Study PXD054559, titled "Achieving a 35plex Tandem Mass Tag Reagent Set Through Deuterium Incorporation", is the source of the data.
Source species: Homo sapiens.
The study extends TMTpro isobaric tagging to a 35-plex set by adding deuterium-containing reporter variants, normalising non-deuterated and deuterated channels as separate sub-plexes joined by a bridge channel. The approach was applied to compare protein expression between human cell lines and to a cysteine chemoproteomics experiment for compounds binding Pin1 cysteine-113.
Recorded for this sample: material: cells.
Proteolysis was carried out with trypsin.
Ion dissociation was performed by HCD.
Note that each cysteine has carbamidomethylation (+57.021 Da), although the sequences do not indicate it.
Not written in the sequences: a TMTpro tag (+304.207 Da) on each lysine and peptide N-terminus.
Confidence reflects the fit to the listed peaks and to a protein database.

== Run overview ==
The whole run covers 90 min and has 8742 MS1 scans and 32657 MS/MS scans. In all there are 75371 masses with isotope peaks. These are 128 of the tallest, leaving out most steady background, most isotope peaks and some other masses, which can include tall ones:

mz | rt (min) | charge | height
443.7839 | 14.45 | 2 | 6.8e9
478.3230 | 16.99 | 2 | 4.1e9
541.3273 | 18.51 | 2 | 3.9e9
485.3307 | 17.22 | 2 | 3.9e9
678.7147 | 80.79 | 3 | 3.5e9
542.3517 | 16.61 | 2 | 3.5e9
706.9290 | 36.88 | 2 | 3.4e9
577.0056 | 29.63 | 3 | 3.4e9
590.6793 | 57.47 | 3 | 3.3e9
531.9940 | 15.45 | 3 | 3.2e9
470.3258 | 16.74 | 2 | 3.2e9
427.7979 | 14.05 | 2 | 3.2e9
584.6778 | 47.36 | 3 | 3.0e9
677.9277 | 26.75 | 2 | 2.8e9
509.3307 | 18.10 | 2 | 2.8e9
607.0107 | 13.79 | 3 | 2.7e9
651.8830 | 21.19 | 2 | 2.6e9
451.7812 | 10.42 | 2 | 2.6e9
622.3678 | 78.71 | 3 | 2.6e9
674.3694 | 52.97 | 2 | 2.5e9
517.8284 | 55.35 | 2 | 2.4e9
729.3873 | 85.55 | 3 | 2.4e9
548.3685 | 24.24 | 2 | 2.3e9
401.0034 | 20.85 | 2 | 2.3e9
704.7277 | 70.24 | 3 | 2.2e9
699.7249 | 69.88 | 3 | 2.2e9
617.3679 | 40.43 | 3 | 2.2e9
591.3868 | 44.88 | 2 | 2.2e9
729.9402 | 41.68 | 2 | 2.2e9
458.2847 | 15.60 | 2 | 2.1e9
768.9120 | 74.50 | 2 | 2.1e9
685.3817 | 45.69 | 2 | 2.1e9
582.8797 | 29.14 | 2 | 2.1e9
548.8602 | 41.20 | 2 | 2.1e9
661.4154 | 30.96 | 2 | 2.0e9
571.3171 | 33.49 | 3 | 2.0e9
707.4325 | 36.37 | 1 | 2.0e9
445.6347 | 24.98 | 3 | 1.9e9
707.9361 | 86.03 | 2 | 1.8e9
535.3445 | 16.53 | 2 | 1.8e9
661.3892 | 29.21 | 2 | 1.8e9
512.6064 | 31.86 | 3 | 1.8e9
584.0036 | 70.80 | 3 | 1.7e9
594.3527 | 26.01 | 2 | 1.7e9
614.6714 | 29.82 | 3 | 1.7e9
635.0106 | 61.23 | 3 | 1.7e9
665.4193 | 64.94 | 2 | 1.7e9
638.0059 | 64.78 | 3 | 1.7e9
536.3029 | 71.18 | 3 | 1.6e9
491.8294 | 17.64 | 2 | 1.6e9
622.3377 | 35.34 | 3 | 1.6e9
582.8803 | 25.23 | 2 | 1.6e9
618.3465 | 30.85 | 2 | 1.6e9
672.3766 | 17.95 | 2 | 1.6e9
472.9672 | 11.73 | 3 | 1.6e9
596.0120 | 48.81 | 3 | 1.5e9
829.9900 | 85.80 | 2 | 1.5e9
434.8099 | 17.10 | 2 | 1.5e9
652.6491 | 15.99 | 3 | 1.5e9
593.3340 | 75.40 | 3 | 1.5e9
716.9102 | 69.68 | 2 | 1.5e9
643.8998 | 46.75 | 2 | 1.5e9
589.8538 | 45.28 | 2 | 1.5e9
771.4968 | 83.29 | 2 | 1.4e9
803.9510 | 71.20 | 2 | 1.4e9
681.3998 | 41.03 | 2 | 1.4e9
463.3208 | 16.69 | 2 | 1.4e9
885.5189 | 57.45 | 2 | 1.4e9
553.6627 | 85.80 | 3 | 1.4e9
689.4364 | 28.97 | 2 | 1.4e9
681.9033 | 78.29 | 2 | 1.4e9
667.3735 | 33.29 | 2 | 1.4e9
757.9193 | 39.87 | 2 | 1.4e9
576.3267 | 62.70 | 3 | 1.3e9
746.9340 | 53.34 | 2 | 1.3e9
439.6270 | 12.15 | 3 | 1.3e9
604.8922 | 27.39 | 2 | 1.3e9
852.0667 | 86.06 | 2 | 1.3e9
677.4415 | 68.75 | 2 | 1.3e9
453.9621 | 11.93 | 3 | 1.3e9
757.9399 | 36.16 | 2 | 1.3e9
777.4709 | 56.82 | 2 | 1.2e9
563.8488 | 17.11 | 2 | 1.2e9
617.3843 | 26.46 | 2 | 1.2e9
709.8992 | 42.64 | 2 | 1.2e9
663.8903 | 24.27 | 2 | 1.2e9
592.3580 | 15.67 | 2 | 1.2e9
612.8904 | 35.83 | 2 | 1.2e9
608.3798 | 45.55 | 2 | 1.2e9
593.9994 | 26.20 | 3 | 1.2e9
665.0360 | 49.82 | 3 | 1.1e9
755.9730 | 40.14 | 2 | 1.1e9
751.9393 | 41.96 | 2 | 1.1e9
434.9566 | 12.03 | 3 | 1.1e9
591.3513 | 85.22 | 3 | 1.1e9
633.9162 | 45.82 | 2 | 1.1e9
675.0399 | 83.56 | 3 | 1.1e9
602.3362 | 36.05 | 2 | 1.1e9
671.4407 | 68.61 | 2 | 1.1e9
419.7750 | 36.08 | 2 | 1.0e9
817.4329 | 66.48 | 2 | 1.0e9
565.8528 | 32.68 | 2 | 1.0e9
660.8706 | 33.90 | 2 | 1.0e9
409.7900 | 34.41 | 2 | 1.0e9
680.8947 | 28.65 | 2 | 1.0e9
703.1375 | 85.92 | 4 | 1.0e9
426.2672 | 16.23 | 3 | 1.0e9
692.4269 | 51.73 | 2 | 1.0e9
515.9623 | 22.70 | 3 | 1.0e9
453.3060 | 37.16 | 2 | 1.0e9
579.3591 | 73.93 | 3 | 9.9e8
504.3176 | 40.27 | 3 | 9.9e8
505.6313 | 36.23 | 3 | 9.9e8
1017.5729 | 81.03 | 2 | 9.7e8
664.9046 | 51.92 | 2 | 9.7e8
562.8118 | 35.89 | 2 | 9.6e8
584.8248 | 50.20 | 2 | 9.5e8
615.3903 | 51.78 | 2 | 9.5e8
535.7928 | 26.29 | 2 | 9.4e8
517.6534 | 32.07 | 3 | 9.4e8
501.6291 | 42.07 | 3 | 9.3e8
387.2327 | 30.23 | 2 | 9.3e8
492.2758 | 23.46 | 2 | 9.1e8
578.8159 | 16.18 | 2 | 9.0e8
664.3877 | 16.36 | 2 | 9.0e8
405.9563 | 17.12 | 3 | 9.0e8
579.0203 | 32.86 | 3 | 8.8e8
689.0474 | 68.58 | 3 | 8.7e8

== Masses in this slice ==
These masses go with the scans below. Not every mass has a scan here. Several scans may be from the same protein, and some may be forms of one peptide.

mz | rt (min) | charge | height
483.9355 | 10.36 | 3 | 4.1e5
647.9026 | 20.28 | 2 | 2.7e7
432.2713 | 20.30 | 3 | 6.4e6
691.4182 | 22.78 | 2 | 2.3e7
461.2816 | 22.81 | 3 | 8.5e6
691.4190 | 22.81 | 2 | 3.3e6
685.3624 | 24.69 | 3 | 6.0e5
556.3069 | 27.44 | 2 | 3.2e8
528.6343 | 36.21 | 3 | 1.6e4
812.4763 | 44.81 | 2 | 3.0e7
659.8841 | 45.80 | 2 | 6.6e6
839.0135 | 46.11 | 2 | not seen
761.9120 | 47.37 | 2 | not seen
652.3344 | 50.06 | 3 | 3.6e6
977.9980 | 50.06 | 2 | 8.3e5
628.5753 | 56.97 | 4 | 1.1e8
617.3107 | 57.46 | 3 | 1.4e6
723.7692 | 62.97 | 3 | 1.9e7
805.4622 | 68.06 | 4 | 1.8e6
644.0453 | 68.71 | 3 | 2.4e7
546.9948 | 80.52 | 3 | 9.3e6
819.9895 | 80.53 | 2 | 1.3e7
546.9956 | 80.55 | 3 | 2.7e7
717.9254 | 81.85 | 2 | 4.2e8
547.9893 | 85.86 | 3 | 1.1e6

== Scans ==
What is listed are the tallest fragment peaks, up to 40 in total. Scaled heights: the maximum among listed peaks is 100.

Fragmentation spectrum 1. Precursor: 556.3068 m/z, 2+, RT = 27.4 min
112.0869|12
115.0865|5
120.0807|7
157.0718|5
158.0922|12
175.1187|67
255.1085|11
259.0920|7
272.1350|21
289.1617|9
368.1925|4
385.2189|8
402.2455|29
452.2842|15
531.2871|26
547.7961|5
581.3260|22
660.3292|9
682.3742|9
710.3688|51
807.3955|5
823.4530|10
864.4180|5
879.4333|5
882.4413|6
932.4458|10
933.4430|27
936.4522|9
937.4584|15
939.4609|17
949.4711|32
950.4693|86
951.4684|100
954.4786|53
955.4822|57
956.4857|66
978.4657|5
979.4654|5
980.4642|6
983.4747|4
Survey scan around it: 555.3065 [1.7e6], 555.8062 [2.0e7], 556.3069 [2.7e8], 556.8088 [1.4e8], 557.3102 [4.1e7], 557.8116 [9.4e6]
Sequence: unassigned

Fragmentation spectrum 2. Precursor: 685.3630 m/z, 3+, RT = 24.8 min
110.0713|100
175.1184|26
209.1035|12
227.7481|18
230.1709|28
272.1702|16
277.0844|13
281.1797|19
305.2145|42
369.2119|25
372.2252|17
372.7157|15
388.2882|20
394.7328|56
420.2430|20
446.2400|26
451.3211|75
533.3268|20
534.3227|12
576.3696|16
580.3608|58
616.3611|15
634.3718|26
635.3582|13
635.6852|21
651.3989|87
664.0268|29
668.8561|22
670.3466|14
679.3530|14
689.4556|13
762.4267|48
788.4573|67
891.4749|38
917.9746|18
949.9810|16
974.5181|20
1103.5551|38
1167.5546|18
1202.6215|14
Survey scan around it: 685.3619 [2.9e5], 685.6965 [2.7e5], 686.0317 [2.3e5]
Sequence: DLTQEM[Oxidation]EVHAEK
Assignment confidence: very high, 99%
Could also be: none found
Source protein: Utrophin (UTRN, P46939)
Fragment annotation:
- 110.07: immonium H
- 209.10: int HA
- 277.08: int EM[Oxidation]
- 305.21: intact tag
- 394.73: y4++
- 420.24: b1
- 451.32: y1
- 533.33: b2
- 580.36: y2
- 616.36: b3-H2O
- 634.37: b3
- 651.40: y3
- 664.03: parent-CH4SO+++
- 679.35: parent-H2O+++
- 762.43: b4
- 788.46: y4
- 891.47: b5
- 1103.56: b7-CH4SO
- 1167.55: b7
- 1202.62: b8-CH4SO

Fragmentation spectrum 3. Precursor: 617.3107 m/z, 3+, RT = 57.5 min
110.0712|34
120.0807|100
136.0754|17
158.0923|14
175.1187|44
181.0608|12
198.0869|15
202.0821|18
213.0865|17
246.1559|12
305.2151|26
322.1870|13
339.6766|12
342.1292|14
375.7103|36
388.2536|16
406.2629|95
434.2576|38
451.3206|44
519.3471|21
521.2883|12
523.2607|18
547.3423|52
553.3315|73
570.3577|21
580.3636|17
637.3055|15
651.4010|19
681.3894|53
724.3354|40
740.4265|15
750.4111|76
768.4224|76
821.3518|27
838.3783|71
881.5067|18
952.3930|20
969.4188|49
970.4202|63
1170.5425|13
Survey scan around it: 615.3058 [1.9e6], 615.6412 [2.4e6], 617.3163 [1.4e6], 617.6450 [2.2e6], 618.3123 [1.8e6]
Sequence: TFQSLMNSNSNFR
Assignment confidence: very high, 99%
Could also be: none found
Source protein: Rho guanine nucleotide exchange factor 5 (ARHGEF5, Q12774)
Fragment annotation:
- 120.08: immonium F
- 158.09: y1-NH3
- 175.12: y1
- 202.08: int NS
- 305.22: intact tag
- 322.19: y2
- 406.26: b1
- 523.26: y4
- 553.33: b2
- 637.31: y5
- 681.39: b3
- 724.34: y6
- 740.43: a4
- 750.41: b4-H2O
- 768.42: b4
- 821.35: y7-NH3
- 838.38: y7
- 881.51: b5
- 952.39: y8-NH3
- 969.42: y8

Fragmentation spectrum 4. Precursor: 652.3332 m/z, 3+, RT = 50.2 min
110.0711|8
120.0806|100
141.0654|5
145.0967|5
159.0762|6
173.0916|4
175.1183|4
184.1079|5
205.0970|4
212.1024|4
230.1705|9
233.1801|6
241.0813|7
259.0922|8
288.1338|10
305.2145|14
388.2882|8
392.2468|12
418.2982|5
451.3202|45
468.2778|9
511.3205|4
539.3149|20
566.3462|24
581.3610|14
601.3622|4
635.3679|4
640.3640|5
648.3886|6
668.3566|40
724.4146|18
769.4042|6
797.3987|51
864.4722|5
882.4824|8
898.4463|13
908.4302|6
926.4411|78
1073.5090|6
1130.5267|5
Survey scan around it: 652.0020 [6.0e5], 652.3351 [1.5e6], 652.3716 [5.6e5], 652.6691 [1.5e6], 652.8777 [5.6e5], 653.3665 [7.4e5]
Sequence: SFEEEFGTASDK
Assignment confidence: very high, 99%
Could also be: none found
Source protein: Crooked neck-like protein 1 (CRNKL1, Q9BZJ0)
Fragment annotation:
- 120.08: immonium F
- 141.07: int GT-H2O
- 145.10: int TA-CO
- 159.08: int GT
- 173.09: int TA
- 205.10: int FG
- 241.08: int EE-H2O
- 259.09: int EE
- 305.21: intact tag
- 392.25: b1
- 451.32: y1
- 511.32: a2
- 539.31: b2
- 566.35: y2
- 635.37: y3-H2O
- 640.36: a3
- 668.36: b3
- 724.41: y4
- 769.40: a4
- 797.40: b4
- 864.47: y6-H2O
- 882.48: y6
- 898.45: a5
- 908.43: b5-H2O
- 926.44: b5
- 1073.51: b6
- 1130.53: b7

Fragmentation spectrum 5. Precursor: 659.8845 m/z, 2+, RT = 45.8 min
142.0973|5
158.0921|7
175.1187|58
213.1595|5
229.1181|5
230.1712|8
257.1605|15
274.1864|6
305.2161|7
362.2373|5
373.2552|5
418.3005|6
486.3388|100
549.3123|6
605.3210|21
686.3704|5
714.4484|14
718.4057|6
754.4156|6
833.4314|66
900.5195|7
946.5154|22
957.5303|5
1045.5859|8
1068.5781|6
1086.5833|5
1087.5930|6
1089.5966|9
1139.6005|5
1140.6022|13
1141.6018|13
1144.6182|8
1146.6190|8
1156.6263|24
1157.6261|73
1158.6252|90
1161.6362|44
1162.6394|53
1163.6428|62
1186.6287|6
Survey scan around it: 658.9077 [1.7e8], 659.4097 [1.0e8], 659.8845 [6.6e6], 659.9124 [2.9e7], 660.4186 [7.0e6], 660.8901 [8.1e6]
Sequence: GGGELDLVVR
Assignment confidence: very high, 99%
Could also be: none found
Source protein: Tubulin epsilon and delta complex protein 1 (TEDC1, Q86SX3)
Fragment annotation:
- 158.09: y1-NH3
- 175.12: y1
- 213.16: int LV
- 229.12: int LD
- 257.16: y2-NH3
- 274.19: y2
- 305.22: intact tag
- 362.24: b1
- 373.26: y3
- 486.34: y4
- 605.32: b4
- 714.45: y6
- 718.41: b5
- 833.43: b6
- 900.52: y8
- 946.52: b7
- 957.53: y9
- 1045.59: b8

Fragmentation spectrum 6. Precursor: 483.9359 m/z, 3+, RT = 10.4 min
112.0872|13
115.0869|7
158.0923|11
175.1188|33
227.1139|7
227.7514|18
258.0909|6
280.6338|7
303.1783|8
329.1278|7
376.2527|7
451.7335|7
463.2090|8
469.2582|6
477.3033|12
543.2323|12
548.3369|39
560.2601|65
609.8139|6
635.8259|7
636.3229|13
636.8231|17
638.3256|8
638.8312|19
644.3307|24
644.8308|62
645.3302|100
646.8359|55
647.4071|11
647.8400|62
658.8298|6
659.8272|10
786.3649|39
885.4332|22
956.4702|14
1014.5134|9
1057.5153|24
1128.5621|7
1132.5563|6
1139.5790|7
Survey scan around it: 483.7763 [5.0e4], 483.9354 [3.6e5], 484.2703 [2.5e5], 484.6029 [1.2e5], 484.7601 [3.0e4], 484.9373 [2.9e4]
Sequence: ATAVSRPCAGR
Assignment confidence: very high, 99%
Could also be: none found
Source protein: Nucleoporin NDC1 (NDC1, Q9BTX1)
Fragment annotation:
- 112.09: immonium R-NH3
- 158.09: y1-NH3
- 175.12: y1
- 280.63: y5++
- 303.18: y3
- 329.13: int PCA
- 376.25: b1
- 451.73: y8++
- 463.21: y4
- 477.30: b2
- 543.23: y5-NH3
- 548.34: b3
- 560.26: y5
- 647.41: b4
- 786.36: y7-NH3
- 885.43: y8-NH3
- 956.47: y9-NH3
- 1057.52: y10-NH3

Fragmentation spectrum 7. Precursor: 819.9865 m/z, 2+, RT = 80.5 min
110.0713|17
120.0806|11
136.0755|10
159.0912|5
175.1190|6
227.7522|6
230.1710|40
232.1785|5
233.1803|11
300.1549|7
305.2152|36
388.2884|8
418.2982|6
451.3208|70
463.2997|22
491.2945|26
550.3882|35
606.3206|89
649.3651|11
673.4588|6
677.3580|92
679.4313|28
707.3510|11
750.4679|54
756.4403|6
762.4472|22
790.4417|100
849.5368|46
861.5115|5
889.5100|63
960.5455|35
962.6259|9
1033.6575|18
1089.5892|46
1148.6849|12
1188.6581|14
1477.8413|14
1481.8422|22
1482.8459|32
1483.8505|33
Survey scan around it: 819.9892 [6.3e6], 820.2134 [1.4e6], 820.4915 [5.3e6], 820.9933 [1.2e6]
Sequence: WDAIVAEVK
Assignment confidence: very high, 99%
Could also be: none found
Source protein: Utrophin (UTRN, P46939)
Fragment annotation:
- 159.09: immonium W
- 300.15: int DAI
- 305.22: intact tag
- 451.32: y1
- 463.30: a1
- 491.29: b1
- 550.39: y2
- 606.32: b2
- 649.37: a3
- 677.36: b3
- 679.43: y3
- 750.47: y4
- 762.45: a4
- 790.44: b4
- 849.54: y5
- 861.51: a5
- 889.51: b5
- 960.55: b6
- 962.63: y6
- 1033.66: y7
- 1089.59: b7
- 1148.68: y8
- 1188.66: b8

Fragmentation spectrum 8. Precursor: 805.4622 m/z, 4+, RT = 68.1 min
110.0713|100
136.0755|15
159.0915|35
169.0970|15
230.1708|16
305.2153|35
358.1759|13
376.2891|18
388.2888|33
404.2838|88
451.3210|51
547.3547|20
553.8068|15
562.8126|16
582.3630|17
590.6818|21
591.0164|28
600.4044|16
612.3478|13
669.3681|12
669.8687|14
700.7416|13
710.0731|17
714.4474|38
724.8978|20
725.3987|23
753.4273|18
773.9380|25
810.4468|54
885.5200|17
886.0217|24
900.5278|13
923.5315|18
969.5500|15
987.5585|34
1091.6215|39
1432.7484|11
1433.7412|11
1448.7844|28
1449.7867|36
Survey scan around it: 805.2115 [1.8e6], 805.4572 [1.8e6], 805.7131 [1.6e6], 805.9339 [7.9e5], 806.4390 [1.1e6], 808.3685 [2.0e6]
Sequence: VPVNWSHVNKPPYPALGGNMK picked at isotope +1
Assignment confidence: very high, 99%
Could also be: none found
Source protein: Plastin-1 (PLS1, Q14651)
Fragment annotation:
- 110.07: immonium H
- 136.08: immonium Y
- 159.09: immonium W
- 169.10: int PA
- 305.22: intact tag
- 358.18: int PPY
- 376.29: a1
- 404.28: b1
- 451.32: y1
- 547.35: int NK
- 553.81: b7-H2O++
- 562.81: b7++
- 582.36: y2
- 590.68: b10+++
- 591.02: b10+++ M+1
- 600.40: b3
- 612.35: b8++
- 669.37: b9++
- 669.87: b9++ M+1
- 714.45: b4
- 724.90: y11++
- 725.40: y11++ M+1
- 753.43: y4
- 810.45: y5
- 885.52: b10++
- 886.02: b10++ M+1
- 900.53: b5
- 923.53: y6
- 969.55: b6-H2O
- 987.56: b6
- 1091.62: y8
- 1448.78: y11
- 1449.79: y11 M+1

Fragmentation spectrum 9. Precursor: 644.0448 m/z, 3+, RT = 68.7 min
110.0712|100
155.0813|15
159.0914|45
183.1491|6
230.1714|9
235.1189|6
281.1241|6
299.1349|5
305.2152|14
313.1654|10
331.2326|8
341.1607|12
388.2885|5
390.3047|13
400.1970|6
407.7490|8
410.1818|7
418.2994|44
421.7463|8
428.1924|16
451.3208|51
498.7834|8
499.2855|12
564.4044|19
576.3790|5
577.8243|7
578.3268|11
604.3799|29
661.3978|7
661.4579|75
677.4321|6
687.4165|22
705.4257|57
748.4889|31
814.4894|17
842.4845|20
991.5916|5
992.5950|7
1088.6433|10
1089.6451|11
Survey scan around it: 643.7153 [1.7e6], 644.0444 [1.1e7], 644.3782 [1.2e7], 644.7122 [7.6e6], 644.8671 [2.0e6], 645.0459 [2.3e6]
Sequence: IWTHPGWSPLK
Assignment confidence: very high, 99%
Could also be: none found
Source protein: U4/U6 small nuclear ribonucleoprotein Prp4 (PRPF4, O43172)
Fragment annotation:
- 110.07: immonium H
- 155.08: int PG
- 159.09: immonium W
- 235.12: int HP
- 305.22: intact tag
- 331.23: y3++
- 341.16: int PGW
- 390.30: a1
- 418.30: b1
- 421.75: b4++
- 428.19: int PGWS
- 451.32: y1
- 498.78: b6++
- 564.40: y2
- 576.38: a2
- 604.38: b2
- 661.46: y3
- 677.43: a3
- 687.42: b3-H2O
- 705.43: b3
- 748.49: y4
- 814.49: a4
- 842.48: b4
- 991.59: y6
- 1088.64: y7
- 1089.65: y7 M+1

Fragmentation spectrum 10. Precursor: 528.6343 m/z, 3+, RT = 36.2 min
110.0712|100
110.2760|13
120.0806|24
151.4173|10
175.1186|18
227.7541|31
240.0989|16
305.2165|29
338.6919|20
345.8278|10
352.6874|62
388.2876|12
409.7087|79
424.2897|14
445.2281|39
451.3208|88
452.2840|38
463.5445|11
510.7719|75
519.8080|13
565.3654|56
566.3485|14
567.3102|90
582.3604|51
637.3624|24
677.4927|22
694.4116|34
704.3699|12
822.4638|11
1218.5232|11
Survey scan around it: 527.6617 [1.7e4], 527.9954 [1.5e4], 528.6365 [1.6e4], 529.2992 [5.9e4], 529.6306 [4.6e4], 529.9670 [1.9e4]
Sequence: FDHNAIMK
Assignment confidence: very high, 99%
Could also be: none found
Source protein: m7GpppN-mRNA hydrolase (DCP2, Q8IU60)
Fragment annotation:
- 110.07: immonium H
- 120.08: immonium F
- 305.22: intact tag
- 352.69: b3++
- 409.71: b4++
- 424.29: a1
- 445.23: b5++
- 451.32: y1
- 452.28: b1
- 567.31: b2
- 582.36: y2
- 704.37: b3

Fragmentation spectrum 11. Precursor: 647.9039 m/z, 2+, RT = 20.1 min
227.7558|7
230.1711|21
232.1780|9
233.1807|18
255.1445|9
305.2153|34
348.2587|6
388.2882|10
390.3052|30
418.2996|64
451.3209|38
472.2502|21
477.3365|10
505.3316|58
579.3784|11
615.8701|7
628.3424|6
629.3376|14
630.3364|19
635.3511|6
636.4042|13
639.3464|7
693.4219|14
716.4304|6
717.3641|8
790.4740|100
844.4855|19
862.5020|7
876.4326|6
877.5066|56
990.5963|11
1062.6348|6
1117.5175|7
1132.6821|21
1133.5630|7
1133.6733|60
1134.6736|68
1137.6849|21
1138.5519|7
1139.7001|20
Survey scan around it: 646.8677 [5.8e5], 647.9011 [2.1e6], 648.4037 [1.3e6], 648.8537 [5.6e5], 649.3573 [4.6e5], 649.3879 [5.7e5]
Sequence: LSPGGQK
Assignment confidence: very high, 99%
Could also be: none found
Source protein: Membrane-bound acylglycerophosphatidylinositol O-acyltransferase MBOAT7 (MBOAT7, Q96N66)
Fragment annotation:
- 305.22: intact tag
- 390.31: a1
- 418.30: b1
- 451.32: y1
- 477.34: a2
- 505.33: b2
- 579.38: y2
- 636.40: y3
- 693.42: y4
- 716.43: b5
- 790.47: y5
- 844.49: b6
- 877.51: y6

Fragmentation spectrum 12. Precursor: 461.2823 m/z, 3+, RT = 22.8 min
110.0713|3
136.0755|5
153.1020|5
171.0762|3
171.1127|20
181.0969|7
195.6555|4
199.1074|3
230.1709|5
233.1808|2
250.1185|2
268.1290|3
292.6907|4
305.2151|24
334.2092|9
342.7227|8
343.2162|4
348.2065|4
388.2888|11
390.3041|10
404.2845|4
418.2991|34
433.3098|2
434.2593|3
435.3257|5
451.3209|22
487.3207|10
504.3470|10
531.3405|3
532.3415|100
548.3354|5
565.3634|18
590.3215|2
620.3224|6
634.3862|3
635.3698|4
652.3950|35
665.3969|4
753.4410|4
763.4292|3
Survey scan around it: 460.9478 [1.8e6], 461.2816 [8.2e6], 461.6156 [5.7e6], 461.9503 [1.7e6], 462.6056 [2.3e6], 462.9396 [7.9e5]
Sequence: LNPTSNK
Assignment confidence: very high, 99%
Could also be: none found
Source protein: Tight junction protein 2 (TJP2, Q9UDY2)
Fragment annotation:
- 171.11: int PT-CO
- 181.10: int PT-H2O
- 199.11: int PT
- 305.22: intact tag
- 390.30: a1
- 418.30: b1
- 433.31: y1-H2O
- 451.32: y1
- 504.35: a2
- 532.34: b2
- 548.34: y2-NH3
- 565.36: y2
- 634.39: y3-H2O
- 635.37: y3-NH3
- 652.40: y3
- 753.44: y4

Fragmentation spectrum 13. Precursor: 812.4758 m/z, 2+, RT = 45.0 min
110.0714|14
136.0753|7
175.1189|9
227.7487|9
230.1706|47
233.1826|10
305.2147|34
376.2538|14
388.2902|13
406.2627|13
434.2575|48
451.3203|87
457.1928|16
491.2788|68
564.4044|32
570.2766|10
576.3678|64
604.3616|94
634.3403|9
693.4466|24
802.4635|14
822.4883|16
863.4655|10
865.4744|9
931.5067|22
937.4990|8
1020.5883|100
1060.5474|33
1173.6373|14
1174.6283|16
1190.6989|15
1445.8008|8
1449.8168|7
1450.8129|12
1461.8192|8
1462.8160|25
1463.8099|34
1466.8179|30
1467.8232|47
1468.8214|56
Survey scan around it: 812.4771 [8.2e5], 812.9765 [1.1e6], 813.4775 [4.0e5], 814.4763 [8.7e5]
Sequence: EGLPTEEIK
Assignment confidence: very high, 99%
Could also be: none found
Source protein: Utrophin (UTRN, P46939)
Fragment annotation:
- 305.21: intact tag
- 406.26: a1
- 434.26: b1
- 451.32: y1
- 457.19: int PTEE
- 491.28: b2
- 564.40: y2
- 570.28: int PTEEI
- 576.37: a3
- 604.36: b3
- 693.45: y3
- 802.46: b5
- 822.49: y4
- 931.51: b6
- 1020.59: y6
- 1060.55: b7
- 1173.64: b8
- 1190.70: y8

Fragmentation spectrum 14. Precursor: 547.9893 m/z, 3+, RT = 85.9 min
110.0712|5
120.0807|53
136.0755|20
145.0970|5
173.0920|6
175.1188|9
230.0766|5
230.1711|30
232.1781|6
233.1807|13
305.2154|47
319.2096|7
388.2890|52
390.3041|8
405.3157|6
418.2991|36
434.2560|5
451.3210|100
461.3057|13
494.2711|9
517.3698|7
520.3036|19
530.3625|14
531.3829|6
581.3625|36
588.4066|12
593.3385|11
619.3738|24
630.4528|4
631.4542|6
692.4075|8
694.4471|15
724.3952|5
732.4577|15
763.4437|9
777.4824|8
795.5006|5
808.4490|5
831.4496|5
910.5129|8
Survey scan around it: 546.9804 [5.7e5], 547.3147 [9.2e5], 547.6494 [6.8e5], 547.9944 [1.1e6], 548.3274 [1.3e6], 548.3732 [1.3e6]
Sequence: SQVLFAVVFTAR
Assignment confidence: high, 90%
Could also be: none found
Source protein: ER lumen protein-retaining receptor 1 (KDELR1, P24390)
Fragment annotation:
- 120.08: immonium F
- 175.12: y1
- 305.22: intact tag
- 494.27: y4
- 520.30: b2
- 593.34: y5
- 619.37: b3
- 692.41: y6
- 732.46: b4
- 763.44: y7
- 910.51: y8

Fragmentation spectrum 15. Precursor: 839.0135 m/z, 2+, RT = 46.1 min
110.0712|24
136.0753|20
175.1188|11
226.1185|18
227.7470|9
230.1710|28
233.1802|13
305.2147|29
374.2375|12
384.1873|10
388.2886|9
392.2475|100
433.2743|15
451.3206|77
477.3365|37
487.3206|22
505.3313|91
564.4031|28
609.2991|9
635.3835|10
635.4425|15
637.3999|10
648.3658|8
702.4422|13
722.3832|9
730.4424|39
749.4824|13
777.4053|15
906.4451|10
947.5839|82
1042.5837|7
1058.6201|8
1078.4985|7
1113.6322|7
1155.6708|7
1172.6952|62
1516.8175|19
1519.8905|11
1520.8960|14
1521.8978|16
Sequence: SIPQPTNALK
Assignment confidence: very high, 99%
Could also be: none found
Source protein: Disheveled-associated activator of morphogenesis 1 (DAAM1, Q9Y4D1)
Fragment annotation:
- 226.12: int PQ
- 305.21: intact tag
- 384.19: int PTNA
- 392.25: b1
- 451.32: y1
- 477.34: a2
- 487.32: b2-H2O
- 505.33: b2
- 564.40: y2
- 609.30: int PQPTNA
- 635.44: y3
- 730.44: b4
- 749.48: y4
- 947.58: y6
- 1042.58: b7
- 1058.62: y7-NH3
- 1113.63: b8
- 1155.67: y8-NH3
- 1172.70: y8

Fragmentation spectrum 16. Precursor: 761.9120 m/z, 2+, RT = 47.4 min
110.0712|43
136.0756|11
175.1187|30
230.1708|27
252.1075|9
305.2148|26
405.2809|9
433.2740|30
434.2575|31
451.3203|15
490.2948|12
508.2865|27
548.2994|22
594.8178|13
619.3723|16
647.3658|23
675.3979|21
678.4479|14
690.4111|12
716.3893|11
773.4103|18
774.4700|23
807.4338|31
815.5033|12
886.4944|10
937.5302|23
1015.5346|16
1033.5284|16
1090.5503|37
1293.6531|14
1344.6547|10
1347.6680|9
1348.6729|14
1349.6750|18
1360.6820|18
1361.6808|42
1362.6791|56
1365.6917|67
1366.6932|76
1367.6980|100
Sequence: QGPEGLEVSFR
Assignment confidence: very high, 99%
Could also be: none found
Source protein: Ribonuclease H2 subunit C (RNASEH2C, Q8TDP1)
Fragment annotation:
- 175.12: y1
- 305.21: intact tag
- 405.28: a1
- 433.27: b1
- 490.29: b2
- 508.29: y4
- 716.39: b4
- 773.41: b5
- 807.43: y7
- 886.49: b6
- 1015.53: b7
- 1033.53: y9
- 1090.55: y10

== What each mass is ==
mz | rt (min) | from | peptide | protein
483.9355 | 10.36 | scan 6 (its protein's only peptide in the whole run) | ATAVSRPCAGR | NDC1 (rests on one peptide)
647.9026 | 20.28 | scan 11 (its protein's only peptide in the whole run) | LSPGGQK | MBOAT7 (rests on one peptide)
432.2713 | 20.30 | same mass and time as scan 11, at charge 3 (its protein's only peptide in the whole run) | LSPGGQK | MBOAT7 (rests on one peptide)
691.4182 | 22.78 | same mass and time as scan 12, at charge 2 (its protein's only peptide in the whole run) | LNPTSNK | TJP2 (rests on one peptide)
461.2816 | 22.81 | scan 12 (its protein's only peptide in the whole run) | LNPTSNK | TJP2 (rests on one peptide)
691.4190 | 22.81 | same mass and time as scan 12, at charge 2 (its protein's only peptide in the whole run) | LNPTSNK | TJP2 (rests on one peptide)
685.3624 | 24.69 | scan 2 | DLTQEM[Oxidation]EVHAEK | UTRN
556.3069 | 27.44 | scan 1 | not assigned | -
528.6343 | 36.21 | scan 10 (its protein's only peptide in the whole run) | FDHNAIMK | DCP2 (rests on one peptide)
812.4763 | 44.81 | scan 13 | EGLPTEEIK | UTRN
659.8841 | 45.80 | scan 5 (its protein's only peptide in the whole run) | GGGELDLVVR | TEDC1 (rests on one peptide)
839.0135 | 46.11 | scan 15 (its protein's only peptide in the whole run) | SIPQPTNALK | DAAM1 (rests on one peptide)
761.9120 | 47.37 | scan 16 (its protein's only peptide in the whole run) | QGPEGLEVSFR | RNASEH2C (rests on one peptide)
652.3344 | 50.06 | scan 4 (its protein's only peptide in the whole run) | SFEEEFGTASDK | CRNKL1 (rests on one peptide)
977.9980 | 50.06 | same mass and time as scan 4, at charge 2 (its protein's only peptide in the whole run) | SFEEEFGTASDK | CRNKL1 (rests on one peptide)
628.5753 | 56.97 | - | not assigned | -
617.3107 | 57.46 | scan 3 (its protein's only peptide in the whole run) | TFQSLMNSNSNFR | ARHGEF5 (rests on one peptide)
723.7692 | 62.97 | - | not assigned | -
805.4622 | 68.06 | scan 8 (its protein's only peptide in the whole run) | VPVNWSHVNKPPYPALGGNMK picked at isotope +1 | PLS1 (rests on one peptide)
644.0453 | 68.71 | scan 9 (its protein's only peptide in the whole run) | IWTHPGWSPLK | PRPF4 (rests on one peptide)
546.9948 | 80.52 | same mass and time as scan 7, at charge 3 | WDAIVAEVK | UTRN
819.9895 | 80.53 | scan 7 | WDAIVAEVK | UTRN
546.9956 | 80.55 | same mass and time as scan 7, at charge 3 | WDAIVAEVK | UTRN
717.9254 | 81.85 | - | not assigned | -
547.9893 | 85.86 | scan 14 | SQVLFAVVFTAR | KDELR1

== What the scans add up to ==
- Scans 2, 7 and 13: 3 peptides of Utrophin (UTRN, P46939). These scans cover residues 762-770, 2065-2073 and 2124-2135 of its 3433 residues.